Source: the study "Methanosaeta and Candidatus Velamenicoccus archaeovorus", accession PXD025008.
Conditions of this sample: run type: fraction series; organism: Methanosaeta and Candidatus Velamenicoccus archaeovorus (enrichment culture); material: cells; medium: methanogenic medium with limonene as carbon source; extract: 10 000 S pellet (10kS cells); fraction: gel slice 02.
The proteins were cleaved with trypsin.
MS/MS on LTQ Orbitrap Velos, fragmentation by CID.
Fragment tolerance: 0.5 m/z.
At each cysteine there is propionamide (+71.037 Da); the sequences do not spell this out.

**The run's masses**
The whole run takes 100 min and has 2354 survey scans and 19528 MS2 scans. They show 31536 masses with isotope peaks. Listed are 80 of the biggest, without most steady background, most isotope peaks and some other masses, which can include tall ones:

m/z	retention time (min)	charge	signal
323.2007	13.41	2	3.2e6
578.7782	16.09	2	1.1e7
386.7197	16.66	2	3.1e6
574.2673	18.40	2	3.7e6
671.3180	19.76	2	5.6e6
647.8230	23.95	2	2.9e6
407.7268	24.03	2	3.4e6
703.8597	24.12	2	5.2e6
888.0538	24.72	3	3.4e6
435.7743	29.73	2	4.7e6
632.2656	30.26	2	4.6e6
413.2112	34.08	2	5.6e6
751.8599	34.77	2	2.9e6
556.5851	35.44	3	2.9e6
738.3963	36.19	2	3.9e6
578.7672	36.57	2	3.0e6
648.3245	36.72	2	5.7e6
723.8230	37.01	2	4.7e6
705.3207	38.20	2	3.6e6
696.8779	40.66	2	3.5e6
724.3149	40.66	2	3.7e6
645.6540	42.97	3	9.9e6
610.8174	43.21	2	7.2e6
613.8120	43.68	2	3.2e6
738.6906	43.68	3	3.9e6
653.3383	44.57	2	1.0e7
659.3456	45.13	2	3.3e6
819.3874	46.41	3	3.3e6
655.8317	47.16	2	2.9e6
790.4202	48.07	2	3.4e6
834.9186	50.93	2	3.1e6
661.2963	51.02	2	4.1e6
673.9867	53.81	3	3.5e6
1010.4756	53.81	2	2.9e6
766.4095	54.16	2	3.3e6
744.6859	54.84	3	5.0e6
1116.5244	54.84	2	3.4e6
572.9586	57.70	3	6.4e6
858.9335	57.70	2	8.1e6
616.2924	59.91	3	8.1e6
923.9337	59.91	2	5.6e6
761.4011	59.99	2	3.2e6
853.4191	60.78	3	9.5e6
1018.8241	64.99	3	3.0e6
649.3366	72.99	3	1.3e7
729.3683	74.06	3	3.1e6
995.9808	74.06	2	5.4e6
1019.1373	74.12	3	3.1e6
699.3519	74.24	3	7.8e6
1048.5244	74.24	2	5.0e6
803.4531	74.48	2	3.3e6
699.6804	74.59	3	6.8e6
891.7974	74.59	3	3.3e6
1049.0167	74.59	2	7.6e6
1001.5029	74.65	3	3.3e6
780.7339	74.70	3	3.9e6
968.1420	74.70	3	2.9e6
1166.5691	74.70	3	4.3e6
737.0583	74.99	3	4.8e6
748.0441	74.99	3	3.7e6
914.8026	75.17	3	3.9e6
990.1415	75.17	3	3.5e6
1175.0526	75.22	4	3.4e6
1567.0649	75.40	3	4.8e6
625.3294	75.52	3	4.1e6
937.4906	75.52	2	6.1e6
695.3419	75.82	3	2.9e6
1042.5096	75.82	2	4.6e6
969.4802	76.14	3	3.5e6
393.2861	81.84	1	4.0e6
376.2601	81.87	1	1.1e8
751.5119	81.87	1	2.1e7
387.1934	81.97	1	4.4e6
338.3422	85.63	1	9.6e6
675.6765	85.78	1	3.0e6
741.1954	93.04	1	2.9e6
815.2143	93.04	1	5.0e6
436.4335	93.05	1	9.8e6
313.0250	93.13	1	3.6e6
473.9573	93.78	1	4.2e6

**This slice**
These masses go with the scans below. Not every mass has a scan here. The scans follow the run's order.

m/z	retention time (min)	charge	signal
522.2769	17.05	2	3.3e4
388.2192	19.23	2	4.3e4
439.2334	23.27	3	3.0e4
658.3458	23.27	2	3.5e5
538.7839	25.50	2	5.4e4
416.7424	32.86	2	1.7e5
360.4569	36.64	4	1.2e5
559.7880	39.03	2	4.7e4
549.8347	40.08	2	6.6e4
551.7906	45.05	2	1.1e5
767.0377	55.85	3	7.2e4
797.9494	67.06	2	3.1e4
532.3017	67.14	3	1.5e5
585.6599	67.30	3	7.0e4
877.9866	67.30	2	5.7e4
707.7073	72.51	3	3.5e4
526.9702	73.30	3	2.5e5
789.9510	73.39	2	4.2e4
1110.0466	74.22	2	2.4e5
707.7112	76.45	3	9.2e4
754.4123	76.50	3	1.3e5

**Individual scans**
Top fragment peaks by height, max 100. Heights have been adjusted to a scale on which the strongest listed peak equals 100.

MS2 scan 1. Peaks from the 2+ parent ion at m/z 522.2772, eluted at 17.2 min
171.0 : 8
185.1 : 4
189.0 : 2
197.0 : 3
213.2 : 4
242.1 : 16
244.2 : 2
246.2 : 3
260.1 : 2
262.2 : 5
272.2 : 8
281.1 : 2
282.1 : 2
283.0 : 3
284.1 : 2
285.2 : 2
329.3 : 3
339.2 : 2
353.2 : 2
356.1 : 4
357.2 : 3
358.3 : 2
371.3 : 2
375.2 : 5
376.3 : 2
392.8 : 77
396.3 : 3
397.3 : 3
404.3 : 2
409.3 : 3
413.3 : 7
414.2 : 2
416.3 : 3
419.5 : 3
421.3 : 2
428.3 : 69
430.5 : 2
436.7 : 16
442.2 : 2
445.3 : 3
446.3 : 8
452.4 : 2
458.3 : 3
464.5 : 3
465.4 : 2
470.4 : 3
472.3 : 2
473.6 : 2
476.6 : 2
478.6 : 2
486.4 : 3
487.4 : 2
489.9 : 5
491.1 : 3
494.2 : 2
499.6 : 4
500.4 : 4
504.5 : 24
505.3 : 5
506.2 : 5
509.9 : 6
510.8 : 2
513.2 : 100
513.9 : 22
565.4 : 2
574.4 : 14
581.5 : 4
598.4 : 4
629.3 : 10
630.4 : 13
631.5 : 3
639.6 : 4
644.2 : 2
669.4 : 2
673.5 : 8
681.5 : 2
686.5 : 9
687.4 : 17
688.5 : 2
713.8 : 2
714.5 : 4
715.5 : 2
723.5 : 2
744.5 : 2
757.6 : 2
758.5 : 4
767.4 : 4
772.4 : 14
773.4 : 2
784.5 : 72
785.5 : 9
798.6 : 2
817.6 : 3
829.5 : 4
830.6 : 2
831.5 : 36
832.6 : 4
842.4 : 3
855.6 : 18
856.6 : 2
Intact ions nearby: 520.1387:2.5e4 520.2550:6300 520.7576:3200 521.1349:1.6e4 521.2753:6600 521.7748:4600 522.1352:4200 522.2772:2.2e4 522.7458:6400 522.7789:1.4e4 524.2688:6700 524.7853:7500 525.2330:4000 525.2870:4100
Candidate: STAPLQAEAR - 0.99
Annotated peaks: 246.2 y(2)+; 375.2 y(3)+; 446.3 y(4)+; 574.4 y(5)+; 687.4 y(6)+; 784.5 y(7)+; 392.8 y(7)++; 855.6 y(8)+; 260.1 b(3)+; 470.4 b(5)+; 598.4 b(6)+; 171.0 b(2)-H2O+; 242.1 b(3)-H2O+; 452.4 b(5)-H2O+; 329.3 a(4)+; 428.3 y(8)++ or y(4)-H2O+; 513.2 precursor-H2O++; 688.5 y(6)+ isotope; 785.5 y(7)+ isotope; 856.6 y(8)+ isotope

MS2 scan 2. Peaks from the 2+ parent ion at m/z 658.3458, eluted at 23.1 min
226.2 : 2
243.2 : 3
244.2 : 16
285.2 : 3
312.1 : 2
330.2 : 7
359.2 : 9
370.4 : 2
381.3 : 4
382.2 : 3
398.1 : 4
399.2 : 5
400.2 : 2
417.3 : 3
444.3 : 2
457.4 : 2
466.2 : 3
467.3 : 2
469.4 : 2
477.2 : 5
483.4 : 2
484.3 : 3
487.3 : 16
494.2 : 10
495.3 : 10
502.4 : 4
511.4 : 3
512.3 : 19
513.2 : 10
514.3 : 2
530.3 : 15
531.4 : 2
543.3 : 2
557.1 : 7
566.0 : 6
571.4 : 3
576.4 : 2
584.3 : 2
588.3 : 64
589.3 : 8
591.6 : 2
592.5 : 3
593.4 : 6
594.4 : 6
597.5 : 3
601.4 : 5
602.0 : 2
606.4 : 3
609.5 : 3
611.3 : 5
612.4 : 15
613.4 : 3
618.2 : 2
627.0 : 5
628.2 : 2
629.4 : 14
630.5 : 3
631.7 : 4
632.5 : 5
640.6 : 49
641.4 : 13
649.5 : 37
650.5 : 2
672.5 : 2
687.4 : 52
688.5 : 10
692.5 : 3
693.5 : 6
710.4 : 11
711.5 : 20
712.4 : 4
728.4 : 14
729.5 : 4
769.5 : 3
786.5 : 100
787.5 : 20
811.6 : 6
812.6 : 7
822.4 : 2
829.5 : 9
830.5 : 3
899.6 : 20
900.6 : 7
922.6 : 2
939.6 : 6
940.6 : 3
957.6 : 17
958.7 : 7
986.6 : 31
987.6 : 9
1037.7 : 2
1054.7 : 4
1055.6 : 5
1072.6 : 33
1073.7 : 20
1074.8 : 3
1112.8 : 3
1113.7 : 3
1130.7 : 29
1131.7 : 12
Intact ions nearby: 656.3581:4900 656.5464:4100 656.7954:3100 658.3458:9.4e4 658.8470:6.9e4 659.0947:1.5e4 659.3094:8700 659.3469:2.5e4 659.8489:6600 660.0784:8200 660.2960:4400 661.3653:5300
Candidate: NAGSSIVVTQDPK - 0.99
Annotated peaks: 244.2 y(2)+; 359.2 y(3)+; 487.3 y(4)+; 588.3 y(5)+; 687.4 y(6)+; 786.5 y(7)+; 899.6 y(8)+; 986.6 y(9)+; 1073.7 y(10)+; 1130.7 y(11)+; 243.2 b(3)+; 330.2 b(4)+; 417.3 b(5)+; 530.3 b(6)+; 629.4 b(7)+; 728.4 b(8)+; 829.5 b(9)+; 957.6 b(10)+; 1072.6 b(11)+; 571.4 y(5)-NH3+; 769.5 y(7)-NH3+; 399.2 b(5)-H2O+; 512.3 b(6)-H2O+; 611.3 b(7)-H2O+; 612.4 b(7)-NH3+; 710.4 b(8)-H2O+; 711.5 b(8)-NH3+; 811.6 b(9)-H2O+; 812.6 b(9)-NH3+; 939.6 b(10)-H2O+; 649.5 precursor-H2O++; 531.4 b(6)+ isotope; 589.3 y(5)+ isotope; 613.4 b(7)-NH3+ isotope; 630.5 b(7)+ isotope; 688.5 y(6)+ isotope; 712.4 b(8)-NH3+ isotope; 729.5 b(8)+ isotope; 787.5 y(7)+ isotope; 830.5 b(9)+ isotope; 900.6 y(8)+ isotope; 958.7 b(10)+ isotope; 987.6 y(9)+ isotope; 1074.8 y(10)+ isotope; 1131.7 y(11)+ isotope

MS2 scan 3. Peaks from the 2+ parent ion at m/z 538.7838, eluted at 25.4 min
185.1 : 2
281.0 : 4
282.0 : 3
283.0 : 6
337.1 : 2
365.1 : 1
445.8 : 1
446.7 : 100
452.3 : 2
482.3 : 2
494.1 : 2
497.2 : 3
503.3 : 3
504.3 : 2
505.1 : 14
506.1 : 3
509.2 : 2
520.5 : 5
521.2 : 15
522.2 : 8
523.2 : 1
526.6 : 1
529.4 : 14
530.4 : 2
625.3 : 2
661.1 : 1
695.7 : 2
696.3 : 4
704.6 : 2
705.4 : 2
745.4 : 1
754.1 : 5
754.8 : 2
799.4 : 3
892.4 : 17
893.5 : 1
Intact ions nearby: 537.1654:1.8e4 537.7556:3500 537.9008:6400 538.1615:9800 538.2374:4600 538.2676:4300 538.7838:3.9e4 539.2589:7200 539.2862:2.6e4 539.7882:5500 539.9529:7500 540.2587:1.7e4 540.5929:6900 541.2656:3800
Candidate: IAPVAAEYDK - 0.90
Annotated peaks: 625.3 y(5)+; 696.3 y(6)+; 892.4 y(8)+; 446.7 y(8)++; 482.3 y(9)++; 185.1 b(2)+; 452.3 b(5)+; 529.4 precursor-H2O++; 893.5 y(8)+ isotope

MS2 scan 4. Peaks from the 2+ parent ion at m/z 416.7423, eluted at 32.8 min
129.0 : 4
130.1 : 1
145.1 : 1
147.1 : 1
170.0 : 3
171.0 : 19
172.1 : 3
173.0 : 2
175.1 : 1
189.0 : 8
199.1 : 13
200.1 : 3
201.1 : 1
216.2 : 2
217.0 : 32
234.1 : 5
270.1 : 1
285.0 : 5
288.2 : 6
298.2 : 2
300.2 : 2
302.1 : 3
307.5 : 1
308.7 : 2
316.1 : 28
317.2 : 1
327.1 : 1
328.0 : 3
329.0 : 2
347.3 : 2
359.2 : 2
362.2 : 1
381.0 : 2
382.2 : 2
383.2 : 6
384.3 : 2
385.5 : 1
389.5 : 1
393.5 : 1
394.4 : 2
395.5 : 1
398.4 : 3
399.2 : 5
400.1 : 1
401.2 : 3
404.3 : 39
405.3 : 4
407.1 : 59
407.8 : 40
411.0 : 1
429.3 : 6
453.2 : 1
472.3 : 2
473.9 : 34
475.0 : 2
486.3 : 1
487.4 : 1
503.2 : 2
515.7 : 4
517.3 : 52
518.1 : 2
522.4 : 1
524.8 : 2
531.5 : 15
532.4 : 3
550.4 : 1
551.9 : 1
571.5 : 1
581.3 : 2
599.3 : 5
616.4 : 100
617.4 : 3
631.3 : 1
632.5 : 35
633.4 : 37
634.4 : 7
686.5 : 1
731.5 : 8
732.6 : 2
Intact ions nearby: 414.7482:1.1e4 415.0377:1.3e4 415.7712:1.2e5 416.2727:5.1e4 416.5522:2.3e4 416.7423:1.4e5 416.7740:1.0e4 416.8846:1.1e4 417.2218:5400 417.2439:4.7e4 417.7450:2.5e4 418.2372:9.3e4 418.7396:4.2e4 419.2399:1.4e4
Candidate: TDVLGISK - 0.99
Annotated peaks: 234.1 y(2)+; 347.3 y(3)+; 404.3 y(4)+; 517.3 y(5)+; 616.4 y(6)+; 308.7 y(6)++; 731.5 y(7)+; 217.0 b(2)+; 316.1 b(3)+; 429.3 b(4)+; 129.0 y(1)-H2O+; 216.2 y(2)-H2O+; 199.1 b(2)-H2O+; 581.3 b(6)-H2O+; 189.0 a(2)+; 288.2 a(3)+; 401.2 a(4)+; 407.8 precursor-H2O++; 405.3 y(4)+ isotope; 617.4 y(6)+ isotope; 732.6 y(7)+ isotope

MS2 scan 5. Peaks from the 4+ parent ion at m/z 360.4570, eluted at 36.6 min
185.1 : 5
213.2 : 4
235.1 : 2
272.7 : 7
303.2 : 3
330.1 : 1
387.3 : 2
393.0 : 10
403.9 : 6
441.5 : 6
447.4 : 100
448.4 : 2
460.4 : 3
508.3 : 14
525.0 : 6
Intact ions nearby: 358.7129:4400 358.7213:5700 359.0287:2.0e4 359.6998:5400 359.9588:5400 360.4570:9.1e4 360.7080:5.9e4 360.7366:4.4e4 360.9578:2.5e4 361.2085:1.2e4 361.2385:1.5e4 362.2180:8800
Candidate: VYKELFDIQKR - 0.99
Annotated peaks: 303.2 y(2)+; 272.7 y(4)++; 403.9 y(6)++; 460.4 y(7)++; 525.0 y(8)++; 393.0 y(9)+++; 447.4 y(10)+++

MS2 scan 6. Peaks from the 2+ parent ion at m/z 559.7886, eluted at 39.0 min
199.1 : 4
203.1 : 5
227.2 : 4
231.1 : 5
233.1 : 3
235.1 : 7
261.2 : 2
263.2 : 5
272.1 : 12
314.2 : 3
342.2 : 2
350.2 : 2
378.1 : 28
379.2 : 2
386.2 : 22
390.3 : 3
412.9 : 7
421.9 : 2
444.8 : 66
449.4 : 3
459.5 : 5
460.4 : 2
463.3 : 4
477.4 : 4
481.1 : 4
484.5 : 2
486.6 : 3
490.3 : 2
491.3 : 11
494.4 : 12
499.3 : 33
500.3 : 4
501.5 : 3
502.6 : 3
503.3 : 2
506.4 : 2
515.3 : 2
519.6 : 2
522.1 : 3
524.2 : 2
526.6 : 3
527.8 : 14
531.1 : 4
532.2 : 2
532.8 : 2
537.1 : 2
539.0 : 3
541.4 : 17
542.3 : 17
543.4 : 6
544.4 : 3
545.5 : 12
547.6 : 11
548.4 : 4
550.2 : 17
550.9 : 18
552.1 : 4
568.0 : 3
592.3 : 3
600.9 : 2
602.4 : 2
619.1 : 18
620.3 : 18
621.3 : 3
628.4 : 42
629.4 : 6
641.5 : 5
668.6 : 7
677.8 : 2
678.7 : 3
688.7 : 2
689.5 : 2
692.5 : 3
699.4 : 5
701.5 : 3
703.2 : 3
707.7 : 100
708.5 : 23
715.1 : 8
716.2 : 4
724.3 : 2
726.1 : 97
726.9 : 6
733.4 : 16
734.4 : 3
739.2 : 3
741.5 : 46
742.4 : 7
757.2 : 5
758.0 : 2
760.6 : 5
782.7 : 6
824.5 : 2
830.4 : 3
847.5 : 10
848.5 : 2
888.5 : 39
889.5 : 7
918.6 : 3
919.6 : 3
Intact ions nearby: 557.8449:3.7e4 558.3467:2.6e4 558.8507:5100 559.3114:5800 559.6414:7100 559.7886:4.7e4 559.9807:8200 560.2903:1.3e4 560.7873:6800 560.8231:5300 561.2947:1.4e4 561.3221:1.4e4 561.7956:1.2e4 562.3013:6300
Candidate: MVM(+15.99)IEINPR - 0.99
Annotated peaks: 272.1 y(2)+; 386.2 y(3)+; 499.3 y(4)+; 628.4 y(5)+; 741.5 y(6)+; 888.5 y(7)+; 444.8 y(7)++; 494.4 y(8)++; 231.1 b(2)+; 378.1 b(3)+; 491.3 b(4)+; 620.3 b(5)+; 733.4 b(6)+; 847.5 b(7)+; 830.4 b(7)-NH3+; 350.2 a(3)+; 550.9 precursor-H2O++; 379.2 b(3)+ isotope; 500.3 y(4)+ isotope; 621.3 b(5)+ isotope; 629.4 y(5)+ isotope; 734.4 b(6)+ isotope; 742.4 y(6)+ isotope; 848.5 b(7)+ isotope; 889.5 y(7)+ isotope

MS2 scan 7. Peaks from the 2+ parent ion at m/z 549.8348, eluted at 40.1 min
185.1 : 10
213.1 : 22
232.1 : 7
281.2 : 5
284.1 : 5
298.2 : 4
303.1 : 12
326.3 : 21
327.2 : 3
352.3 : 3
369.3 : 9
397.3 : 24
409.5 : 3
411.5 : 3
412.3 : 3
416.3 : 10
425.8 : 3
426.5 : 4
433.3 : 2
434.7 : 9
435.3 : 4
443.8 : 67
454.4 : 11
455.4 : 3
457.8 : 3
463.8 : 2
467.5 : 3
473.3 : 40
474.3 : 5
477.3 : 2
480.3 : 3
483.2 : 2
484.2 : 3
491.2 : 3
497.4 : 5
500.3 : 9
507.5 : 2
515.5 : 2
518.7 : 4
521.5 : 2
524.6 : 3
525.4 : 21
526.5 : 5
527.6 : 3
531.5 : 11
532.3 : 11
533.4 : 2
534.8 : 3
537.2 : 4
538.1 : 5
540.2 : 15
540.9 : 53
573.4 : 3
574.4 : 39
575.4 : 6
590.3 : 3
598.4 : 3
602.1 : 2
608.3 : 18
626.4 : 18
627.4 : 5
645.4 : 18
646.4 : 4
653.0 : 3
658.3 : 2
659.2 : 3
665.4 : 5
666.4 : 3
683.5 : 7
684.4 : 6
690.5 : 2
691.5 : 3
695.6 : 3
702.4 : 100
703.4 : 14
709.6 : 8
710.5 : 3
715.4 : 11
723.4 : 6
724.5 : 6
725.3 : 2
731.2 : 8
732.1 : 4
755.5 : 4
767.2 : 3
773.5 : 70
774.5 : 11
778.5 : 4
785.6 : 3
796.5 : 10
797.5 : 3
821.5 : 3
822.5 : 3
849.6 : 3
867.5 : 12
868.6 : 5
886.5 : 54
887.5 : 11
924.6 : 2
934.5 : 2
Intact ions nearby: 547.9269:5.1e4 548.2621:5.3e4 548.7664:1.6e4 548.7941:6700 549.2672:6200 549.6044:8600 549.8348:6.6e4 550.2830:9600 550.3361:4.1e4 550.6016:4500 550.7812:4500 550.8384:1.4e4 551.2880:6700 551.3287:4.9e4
Candidate: VLLAGATGLAGR - 0.99
Annotated peaks: 232.1 y(2)+; 303.1 y(3)+; 416.3 y(4)+; 473.3 y(5)+; 574.4 y(6)+; 645.4 y(7)+; 702.4 y(8)+; 773.5 y(9)+; 886.5 y(10)+; 443.8 y(10)++; 500.3 y(11)++; 213.1 b(2)+; 326.3 b(3)+; 397.3 b(4)+; 454.4 b(5)+; 525.4 b(6)+; 626.4 b(7)+; 683.5 b(8)+; 796.5 b(9)+; 867.5 b(10)+; 924.6 b(11)+; 608.3 b(7)-H2O+; 665.4 b(8)-H2O+; 778.5 b(9)-H2O+; 849.6 b(10)-H2O+; 185.1 a(2)+; 369.3 a(4)+; 540.9 precursor-H2O++; 455.4 b(5)+ isotope; 474.3 y(5)+ isotope; 526.5 b(6)+ isotope; 575.4 y(6)+ isotope; 646.4 y(7)+ isotope; 703.4 y(8)+ isotope; 774.5 y(9)+ isotope; 797.5 b(9)+ isotope; 887.5 y(10)+ isotope

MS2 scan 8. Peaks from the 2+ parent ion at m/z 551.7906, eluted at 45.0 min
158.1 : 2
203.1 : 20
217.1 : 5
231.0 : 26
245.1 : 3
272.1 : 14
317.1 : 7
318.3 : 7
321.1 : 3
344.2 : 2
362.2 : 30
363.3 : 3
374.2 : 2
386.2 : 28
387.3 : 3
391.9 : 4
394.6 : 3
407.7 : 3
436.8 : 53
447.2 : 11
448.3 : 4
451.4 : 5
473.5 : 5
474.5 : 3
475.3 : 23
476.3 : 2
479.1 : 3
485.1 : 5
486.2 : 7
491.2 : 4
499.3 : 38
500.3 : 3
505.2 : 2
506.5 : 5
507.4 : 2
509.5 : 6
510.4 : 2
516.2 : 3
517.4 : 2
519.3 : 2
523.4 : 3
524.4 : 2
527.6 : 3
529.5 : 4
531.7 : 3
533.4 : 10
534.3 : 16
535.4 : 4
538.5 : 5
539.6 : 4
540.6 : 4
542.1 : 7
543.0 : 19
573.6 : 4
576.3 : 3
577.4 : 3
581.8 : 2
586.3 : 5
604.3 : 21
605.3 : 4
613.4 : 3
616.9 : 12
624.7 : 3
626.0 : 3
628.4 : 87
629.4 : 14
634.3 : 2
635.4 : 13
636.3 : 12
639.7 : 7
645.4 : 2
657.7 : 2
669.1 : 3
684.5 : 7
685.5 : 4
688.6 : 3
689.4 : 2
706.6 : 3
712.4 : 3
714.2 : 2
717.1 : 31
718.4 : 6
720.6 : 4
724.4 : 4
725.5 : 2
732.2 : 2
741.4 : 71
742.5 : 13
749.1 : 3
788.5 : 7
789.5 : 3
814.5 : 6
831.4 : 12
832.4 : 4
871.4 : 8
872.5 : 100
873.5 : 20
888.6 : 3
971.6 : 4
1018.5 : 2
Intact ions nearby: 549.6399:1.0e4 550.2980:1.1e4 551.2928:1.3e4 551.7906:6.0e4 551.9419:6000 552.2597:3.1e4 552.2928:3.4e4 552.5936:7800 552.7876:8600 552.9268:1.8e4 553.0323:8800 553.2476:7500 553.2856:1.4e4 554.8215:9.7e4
Relative to scan 6, the neutral mass is about 16.00 Da lighter. Shared peaks include that scan's b(2)+, y(2)+, y(3)+, y(4)+, y(5)+ and y(6)+. Shifted by that mass: that scan's b(3)+ to 362.2, b(4)+ to 475.3, b(5)+ to 604.3, b(7)+ to 831.4, y(7)+ to 872.5.
Candidate: MVMIEINPR - 0.99
Annotated peaks: 272.1 y(2)+; 386.2 y(3)+; 499.3 y(4)+; 628.4 y(5)+; 741.4 y(6)+; 872.5 y(7)+; 436.8 y(7)++; 971.6 y(8)+; 231.0 b(2)+; 362.2 b(3)+; 475.3 b(4)+; 604.3 b(5)+; 831.4 b(7)+; 158.1 y(1)-NH3+; 724.4 y(6)-NH3+; 344.2 b(3)-H2O+; 586.3 b(5)-H2O+; 203.1 a(2)+; 447.2 a(4)+; 543.0 precursor-H2O++; 363.3 b(3)+ isotope; 387.3 y(3)+ isotope; 476.3 b(4)+ isotope; 500.3 y(4)+ isotope; 605.3 b(5)+ isotope; 629.4 y(5)+ isotope; 725.5 y(6)-NH3+ isotope; 742.5 y(6)+ isotope; 832.4 b(7)+ isotope; 873.5 y(7)+ isotope

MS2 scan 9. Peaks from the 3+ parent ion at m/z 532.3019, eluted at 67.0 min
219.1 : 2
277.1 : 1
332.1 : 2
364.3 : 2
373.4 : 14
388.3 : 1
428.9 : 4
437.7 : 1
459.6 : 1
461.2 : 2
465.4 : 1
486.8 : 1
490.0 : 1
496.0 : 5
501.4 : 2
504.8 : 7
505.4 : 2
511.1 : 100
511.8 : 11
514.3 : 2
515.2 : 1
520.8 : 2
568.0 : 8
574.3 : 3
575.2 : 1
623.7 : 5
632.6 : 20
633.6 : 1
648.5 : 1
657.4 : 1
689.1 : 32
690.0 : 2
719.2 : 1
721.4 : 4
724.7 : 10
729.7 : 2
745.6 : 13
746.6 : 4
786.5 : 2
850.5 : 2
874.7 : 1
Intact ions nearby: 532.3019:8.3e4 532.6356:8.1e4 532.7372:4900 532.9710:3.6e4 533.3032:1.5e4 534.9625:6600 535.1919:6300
Candidate: M(+15.99)ALELFEPFIIKK - 0.99
Annotated peaks: 745.6 y(6)+; 373.4 y(6)++; 511.1 y(8)++; 568.0 y(9)++; 632.6 y(10)++; 689.1 y(11)++; 724.7 y(12)++; 332.1 b(3)+; 574.3 b(5)+; 721.4 b(6)+; 850.5 b(7)+; 428.9 y(7)-H2O++; 575.2 b(5)+ isotope; 746.6 y(6)+ isotope

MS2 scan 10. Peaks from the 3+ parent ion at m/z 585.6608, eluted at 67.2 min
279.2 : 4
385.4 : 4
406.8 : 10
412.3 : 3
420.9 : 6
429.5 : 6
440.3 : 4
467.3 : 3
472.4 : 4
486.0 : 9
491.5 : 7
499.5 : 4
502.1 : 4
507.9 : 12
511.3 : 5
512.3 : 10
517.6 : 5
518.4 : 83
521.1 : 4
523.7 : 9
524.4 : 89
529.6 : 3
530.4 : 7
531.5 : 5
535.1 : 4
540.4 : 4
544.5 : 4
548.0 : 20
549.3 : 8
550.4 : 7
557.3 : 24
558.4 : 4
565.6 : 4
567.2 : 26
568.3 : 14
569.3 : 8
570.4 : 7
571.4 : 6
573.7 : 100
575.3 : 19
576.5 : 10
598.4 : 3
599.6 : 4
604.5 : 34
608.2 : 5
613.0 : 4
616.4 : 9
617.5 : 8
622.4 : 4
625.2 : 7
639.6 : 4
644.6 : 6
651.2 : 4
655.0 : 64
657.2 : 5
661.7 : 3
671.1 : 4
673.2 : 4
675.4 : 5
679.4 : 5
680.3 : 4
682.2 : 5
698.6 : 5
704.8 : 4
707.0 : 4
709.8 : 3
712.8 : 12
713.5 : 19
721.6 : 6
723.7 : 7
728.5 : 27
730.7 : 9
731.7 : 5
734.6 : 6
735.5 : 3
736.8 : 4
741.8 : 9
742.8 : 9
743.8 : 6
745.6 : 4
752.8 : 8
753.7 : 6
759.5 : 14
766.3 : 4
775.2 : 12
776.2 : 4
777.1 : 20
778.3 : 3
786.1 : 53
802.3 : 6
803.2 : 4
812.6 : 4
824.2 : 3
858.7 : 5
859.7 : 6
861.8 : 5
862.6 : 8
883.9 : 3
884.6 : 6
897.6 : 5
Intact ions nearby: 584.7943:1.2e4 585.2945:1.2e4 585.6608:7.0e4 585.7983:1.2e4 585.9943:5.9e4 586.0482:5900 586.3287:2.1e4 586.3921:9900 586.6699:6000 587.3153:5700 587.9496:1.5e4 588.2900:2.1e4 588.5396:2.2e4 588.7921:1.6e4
Candidate: AIPEIPIYVDSPLATR - 0.99
Annotated peaks: 557.3 y(5)+; 759.5 y(7)+; 616.4 y(11)++; 786.1 y(14)++; 524.4 b(5)+; 897.6 b(8)+; 728.5 y(13)-H2O++; 777.1 y(14)-H2O++; 558.4 y(5)+ isotope

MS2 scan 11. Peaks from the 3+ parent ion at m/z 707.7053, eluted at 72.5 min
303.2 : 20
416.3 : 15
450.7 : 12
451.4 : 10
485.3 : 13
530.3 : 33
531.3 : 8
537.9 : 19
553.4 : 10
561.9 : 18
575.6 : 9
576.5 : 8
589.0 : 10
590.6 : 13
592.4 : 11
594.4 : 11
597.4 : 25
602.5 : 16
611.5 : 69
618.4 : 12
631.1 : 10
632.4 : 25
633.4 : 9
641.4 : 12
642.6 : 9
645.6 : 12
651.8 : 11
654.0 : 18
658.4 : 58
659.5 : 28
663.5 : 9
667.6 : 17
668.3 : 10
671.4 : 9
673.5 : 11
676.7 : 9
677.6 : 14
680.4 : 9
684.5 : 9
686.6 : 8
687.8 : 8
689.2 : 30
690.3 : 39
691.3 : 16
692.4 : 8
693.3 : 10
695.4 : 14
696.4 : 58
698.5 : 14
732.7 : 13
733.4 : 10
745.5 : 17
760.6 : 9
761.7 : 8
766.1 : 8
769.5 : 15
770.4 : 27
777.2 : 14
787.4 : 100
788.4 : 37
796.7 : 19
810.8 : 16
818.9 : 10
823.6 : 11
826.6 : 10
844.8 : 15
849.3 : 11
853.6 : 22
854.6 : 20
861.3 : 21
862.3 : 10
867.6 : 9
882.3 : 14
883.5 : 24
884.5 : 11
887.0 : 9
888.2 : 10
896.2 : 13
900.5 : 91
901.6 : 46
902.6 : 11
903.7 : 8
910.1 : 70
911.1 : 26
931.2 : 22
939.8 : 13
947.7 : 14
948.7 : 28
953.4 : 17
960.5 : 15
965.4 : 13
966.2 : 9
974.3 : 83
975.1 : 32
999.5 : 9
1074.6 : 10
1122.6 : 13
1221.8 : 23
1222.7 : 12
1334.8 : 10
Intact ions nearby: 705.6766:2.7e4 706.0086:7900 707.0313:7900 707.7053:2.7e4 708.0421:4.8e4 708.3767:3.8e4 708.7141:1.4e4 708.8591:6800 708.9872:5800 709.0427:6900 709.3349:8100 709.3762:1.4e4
Candidate: DKVAAFSAAFNVIEQNIQR - 0.99
Annotated peaks: 303.2 y(2)+; 416.3 y(3)+; 530.3 y(4)+; 658.4 y(5)+; 787.4 y(6)+; 900.5 y(7)+; 999.5 y(8)+; 631.1 y(10)++; 745.5 y(13)++; 939.8 y(17)++; 485.3 b(5)+; 632.4 b(6)+; 1122.6 b(11)+; 561.9 b(11)++; 611.5 b(12)++; 1334.8 b(13)+; 732.7 b(14)++; 796.7 b(15)++; 853.6 b(16)++; 910.1 b(17)++; 974.3 b(18)++; 770.4 y(6)-NH3+; 883.5 y(7)-NH3+; 531.3 y(4)+ isotope; 633.4 b(6)+ isotope; 659.5 y(5)+ isotope; 788.4 y(6)+ isotope; 884.5 y(7)-NH3+ isotope; 901.6 y(7)+ isotope

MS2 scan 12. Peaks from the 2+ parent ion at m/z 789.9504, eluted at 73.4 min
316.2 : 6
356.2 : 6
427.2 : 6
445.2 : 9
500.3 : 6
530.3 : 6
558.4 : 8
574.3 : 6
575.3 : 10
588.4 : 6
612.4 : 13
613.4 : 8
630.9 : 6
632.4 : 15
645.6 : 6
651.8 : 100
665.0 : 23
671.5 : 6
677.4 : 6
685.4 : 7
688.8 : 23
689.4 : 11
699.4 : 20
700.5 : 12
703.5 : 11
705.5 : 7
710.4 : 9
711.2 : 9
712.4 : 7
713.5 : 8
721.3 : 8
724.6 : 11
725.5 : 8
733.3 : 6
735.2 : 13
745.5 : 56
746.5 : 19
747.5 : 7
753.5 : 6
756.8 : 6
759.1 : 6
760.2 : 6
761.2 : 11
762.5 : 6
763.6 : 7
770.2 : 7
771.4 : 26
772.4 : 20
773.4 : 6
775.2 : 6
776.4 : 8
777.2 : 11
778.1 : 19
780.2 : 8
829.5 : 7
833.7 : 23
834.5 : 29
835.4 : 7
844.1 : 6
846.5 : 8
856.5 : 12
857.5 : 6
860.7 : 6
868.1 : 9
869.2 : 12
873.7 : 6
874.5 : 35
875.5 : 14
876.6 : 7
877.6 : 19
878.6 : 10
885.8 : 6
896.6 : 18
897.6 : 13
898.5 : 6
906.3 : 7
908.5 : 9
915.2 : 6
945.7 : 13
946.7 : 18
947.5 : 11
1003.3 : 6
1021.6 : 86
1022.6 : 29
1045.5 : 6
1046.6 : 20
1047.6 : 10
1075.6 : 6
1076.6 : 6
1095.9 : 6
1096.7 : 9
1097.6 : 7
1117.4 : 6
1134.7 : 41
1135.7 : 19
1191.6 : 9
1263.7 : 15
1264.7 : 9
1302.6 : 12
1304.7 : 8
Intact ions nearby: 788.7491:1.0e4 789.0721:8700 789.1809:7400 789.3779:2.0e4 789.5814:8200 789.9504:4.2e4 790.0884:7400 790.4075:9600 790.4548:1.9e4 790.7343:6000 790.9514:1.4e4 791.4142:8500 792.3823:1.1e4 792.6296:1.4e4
Relative to scan 9, the neutral mass is about 16.00 Da lighter. Recurring here: that scan's y(6)+, y(10)++ and y(12)++. Shifted by that mass: that scan's b(3)+ to 316.2, b(5)+ to 558.4, b(7)+ to 834.5.
Candidate: MALELFEPFIIKK - 0.99
Annotated peaks: 745.5 y(6)+; 874.5 y(7)+; 1021.6 y(8)+; 1134.7 y(9)+; 1263.7 y(10)+; 632.4 y(10)++; 724.6 y(12)++; 316.2 b(3)+; 445.2 b(4)+; 558.4 b(5)+; 834.5 b(7)+; 1191.6 b(10)+; 1304.7 b(11)+; 856.5 y(7)-H2O+; 427.2 b(4)-H2O+; 530.3 a(5)+; 746.5 y(6)+ isotope; 835.4 b(7)+ isotope; 875.5 y(7)+ isotope; 1022.6 y(8)+ isotope; 1135.7 y(9)+ isotope; 1264.7 y(10)+ isotope

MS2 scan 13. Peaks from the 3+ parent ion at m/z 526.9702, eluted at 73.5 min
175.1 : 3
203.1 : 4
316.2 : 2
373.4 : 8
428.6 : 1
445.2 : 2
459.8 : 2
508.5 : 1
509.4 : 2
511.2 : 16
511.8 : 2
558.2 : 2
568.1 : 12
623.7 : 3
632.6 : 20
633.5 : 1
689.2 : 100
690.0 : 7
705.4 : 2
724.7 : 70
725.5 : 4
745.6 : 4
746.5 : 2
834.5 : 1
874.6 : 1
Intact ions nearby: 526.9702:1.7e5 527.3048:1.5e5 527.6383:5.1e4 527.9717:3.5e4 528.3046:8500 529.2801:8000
The same neutral mass as scan 12, at another charge and at about the same time. Recurring here: scan 12's b(3)+, b(7)+, y(6)+, y(7)+, y(10)++ and y(12)++.
Candidate: MALELFEPFIIKK - 0.99
Annotated peaks: 745.6 y(6)+; 373.4 y(6)++; 874.6 y(7)+; 511.2 y(8)++; 568.1 y(9)++; 632.6 y(10)++; 689.2 y(11)++; 459.8 y(11)+++; 724.7 y(12)++; 203.1 b(2)+; 316.2 b(3)+; 705.4 b(6)+; 834.5 b(7)+; 175.1 a(2)+; 746.5 y(6)+ isotope

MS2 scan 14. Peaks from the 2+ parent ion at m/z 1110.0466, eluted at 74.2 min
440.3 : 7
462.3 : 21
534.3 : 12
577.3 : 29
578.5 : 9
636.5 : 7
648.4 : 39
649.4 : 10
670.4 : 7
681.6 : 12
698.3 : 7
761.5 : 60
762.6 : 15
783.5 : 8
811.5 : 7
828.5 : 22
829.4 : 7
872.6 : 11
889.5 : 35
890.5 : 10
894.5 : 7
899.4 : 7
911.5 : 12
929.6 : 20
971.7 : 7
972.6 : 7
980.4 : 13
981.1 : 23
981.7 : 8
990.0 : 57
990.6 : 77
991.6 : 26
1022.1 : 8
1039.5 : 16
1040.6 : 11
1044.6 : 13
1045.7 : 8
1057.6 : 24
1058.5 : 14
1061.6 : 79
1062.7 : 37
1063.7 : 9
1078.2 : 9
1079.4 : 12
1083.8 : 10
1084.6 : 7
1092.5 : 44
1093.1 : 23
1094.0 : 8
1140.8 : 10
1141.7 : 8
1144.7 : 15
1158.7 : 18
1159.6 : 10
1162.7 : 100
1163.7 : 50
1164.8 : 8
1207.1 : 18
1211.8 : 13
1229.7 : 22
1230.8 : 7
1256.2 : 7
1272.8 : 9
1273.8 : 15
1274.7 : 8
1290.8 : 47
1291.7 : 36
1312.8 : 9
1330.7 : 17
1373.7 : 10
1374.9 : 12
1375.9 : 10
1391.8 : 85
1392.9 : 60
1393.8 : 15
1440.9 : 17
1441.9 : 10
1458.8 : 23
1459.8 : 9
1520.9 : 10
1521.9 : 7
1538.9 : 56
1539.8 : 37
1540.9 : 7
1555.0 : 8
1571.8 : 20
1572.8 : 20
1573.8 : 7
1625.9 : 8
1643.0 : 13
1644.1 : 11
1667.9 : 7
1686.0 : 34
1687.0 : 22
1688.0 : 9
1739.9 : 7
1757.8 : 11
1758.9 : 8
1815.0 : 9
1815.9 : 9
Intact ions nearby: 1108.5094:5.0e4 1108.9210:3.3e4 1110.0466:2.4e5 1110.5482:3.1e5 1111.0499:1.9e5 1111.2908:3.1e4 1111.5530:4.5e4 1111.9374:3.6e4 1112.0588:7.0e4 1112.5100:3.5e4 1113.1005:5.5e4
Candidate: LQYEFFTQTATQLADSVEK - 0.99
Annotated peaks: 462.3 y(4)+; 577.3 y(5)+; 648.4 y(6)+; 761.5 y(7)+; 889.5 y(8)+; 990.6 y(9)+; 1061.6 y(10)+; 1162.7 y(11)+; 1290.8 y(12)+; 1391.8 y(13)+; 1538.9 y(14)+; 1686.0 y(15)+; 1815.0 y(16)+; 534.3 b(4)+; 681.6 b(5)+; 828.5 b(6)+; 929.6 b(7)+; 1057.6 b(8)+; 1158.7 b(9)+; 1229.7 b(10)+; 1330.7 b(11)+; 1458.8 b(12)+; 1571.8 b(13)+; 1643.0 b(14)+; 1757.8 b(15)+; 872.6 y(8)-NH3+; 1144.7 y(11)-H2O+; 1373.7 y(13)-H2O+; 1667.9 y(15)-H2O+; 811.5 b(6)-NH3+; 911.5 b(7)-H2O+; 1039.5 b(8)-H2O+; 1211.8 b(10)-H2O+; 1312.8 b(11)-H2O+; 1625.9 b(14)-NH3+; 1739.9 b(15)-H2O+; 1044.6 y(10)-NH3+ or y(18)-H2O++; 578.5 y(5)+ isotope; 649.4 y(6)+ isotope; 762.6 y(7)+ isotope; 829.4 b(6)+ isotope; 890.5 y(8)+ isotope; 991.6 y(9)+ isotope; 1058.5 b(8)+ isotope; 1062.7 y(10)+ isotope; 1159.6 b(9)+ isotope; 1163.7 y(11)+ isotope; 1230.8 b(10)+ isotope; 1291.7 y(12)+ isotope; 1392.9 y(13)+ isotope; 1459.8 b(12)+ isotope; 1539.8 y(14)+ isotope; 1572.8 b(13)+ isotope; 1644.1 b(14)+ isotope; 1687.0 y(15)+ isotope; 1758.9 b(15)+ isotope; 1815.9 y(16)+ isotope

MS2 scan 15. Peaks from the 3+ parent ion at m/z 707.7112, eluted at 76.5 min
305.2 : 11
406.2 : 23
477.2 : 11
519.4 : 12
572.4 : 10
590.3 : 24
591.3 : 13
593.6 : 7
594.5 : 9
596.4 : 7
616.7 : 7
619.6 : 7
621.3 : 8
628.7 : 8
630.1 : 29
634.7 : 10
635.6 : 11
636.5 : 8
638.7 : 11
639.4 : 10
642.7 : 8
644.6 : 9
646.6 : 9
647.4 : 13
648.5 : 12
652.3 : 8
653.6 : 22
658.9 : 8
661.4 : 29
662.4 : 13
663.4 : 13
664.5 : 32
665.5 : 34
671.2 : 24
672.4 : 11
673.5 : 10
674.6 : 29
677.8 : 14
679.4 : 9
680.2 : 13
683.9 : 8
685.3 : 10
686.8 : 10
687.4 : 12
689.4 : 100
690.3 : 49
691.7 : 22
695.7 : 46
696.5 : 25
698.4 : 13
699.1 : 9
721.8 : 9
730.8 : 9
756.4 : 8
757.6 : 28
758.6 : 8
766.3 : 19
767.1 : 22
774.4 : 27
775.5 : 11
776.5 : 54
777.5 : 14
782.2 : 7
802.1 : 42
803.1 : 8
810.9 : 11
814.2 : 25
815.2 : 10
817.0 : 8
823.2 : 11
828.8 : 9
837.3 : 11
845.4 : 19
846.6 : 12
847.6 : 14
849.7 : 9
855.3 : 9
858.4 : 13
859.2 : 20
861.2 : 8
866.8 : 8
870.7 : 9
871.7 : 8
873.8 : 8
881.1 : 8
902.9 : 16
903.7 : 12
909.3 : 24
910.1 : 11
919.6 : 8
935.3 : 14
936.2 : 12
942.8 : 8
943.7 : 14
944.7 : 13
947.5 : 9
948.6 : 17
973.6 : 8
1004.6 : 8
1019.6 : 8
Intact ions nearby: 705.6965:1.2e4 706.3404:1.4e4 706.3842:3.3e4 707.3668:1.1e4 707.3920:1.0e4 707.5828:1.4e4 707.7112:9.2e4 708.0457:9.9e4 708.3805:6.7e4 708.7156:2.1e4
Candidate: FSELLALAQEATAWALTSAK - 0.99
Annotated peaks: 305.2 y(3)+; 406.2 y(4)+; 519.4 y(5)+; 776.5 y(7)+; 847.6 y(8)+; 948.6 y(9)+; 1019.6 y(10)+; 674.6 y(13)++; 823.2 y(16)++; 477.2 b(4)+; 661.4 b(6)+; 774.4 b(7)+; 845.4 b(8)+; 973.6 b(9)+; 802.1 b(15)++; 858.4 b(16)++; 665.5 y(13)-H2O++; 756.4 b(7)-H2O+; 664.5 b(13)-H2O++; 572.4 y(6)-H2O+ or b(5)-H2O+; 590.3 y(6)+ or b(5)+; 662.4 b(6)+ isotope; 775.5 b(7)+ isotope; 777.5 y(7)+ isotope; 846.6 b(8)+ isotope

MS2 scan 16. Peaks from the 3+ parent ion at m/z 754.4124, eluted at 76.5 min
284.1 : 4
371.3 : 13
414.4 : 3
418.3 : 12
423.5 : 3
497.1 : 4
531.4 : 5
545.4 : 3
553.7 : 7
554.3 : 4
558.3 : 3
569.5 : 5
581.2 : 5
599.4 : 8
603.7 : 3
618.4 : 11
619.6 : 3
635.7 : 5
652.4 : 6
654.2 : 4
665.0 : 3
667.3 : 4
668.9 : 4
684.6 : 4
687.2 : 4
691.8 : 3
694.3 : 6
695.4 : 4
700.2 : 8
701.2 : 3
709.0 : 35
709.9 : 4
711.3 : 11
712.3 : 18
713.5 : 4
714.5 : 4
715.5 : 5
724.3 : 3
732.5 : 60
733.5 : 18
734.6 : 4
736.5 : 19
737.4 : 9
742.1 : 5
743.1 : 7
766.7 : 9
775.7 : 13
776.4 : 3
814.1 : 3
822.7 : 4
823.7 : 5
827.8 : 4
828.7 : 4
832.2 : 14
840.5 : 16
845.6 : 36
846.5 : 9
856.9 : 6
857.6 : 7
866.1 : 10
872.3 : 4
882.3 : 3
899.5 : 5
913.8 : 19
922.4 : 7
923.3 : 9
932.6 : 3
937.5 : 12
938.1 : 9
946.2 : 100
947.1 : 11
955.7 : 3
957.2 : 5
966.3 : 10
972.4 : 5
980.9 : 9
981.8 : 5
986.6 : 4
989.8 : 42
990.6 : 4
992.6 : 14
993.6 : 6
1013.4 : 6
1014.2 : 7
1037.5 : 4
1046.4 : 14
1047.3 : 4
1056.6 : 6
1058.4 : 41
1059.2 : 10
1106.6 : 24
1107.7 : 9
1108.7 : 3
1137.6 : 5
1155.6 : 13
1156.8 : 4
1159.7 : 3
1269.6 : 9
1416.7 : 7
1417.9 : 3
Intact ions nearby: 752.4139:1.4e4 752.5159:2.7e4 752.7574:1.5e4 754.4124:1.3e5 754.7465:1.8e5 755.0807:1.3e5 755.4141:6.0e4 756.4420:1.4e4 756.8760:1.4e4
Candidate: GLLSPMLQDTVNFINSLSLAK - 0.99
Annotated peaks: 418.3 y(4)+; 531.4 y(5)+; 618.4 y(6)+; 732.5 y(7)+; 845.6 y(8)+; 992.6 y(9)+; 1106.6 y(10)+; 711.3 y(13)++; 775.7 y(14)++; 832.2 y(15)++; 946.2 y(17)++; 989.8 y(18)++; 1046.4 y(19)++; 371.3 b(4)+; 599.4 b(6)+; 712.3 b(7)+; 840.5 b(8)+; 955.7 b(9)+; 1056.6 b(10)+; 1155.6 b(11)+; 1269.6 b(12)+; 1416.7 b(13)+; 709.0 b(13)++; 866.1 b(16)++; 966.3 b(18)++; 1058.4 b(20)++; 766.7 y(14)-H2O++; 1137.6 b(11)-H2O+; 913.8 b(17)-H2O++; 619.6 y(6)+ isotope; 713.5 b(7)+ isotope; 733.5 y(7)+ isotope; 846.5 y(8)+ isotope; 993.6 y(9)+ isotope; 1107.7 y(10)+ isotope

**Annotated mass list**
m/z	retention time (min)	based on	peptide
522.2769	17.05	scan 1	STAPLQAEAR
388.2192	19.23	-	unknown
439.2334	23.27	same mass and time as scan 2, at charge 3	NAGSSIVVTQDPK
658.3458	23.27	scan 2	NAGSSIVVTQDPK
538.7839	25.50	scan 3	IAPVAAEYDK
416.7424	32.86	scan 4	TDVLGISK
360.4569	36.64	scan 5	VYKELFDIQKR
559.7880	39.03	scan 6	MVM(+15.99)IEINPR
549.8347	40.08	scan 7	VLLAGATGLAGR
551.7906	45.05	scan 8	MVMIEINPR
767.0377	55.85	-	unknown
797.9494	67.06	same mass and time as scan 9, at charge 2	M(+15.99)ALELFEPFIIKK
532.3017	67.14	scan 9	M(+15.99)ALELFEPFIIKK
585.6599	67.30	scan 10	AIPEIPIYVDSPLATR
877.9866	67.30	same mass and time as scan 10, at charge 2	AIPEIPIYVDSPLATR
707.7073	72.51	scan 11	DKVAAFSAAFNVIEQNIQR
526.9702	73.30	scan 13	MALELFEPFIIKK
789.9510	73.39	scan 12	MALELFEPFIIKK
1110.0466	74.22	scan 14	LQYEFFTQTATQLADSVEK
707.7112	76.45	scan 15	FSELLALAQEATAWALTSAK
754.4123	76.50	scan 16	GLLSPMLQDTVNFINSLSLAK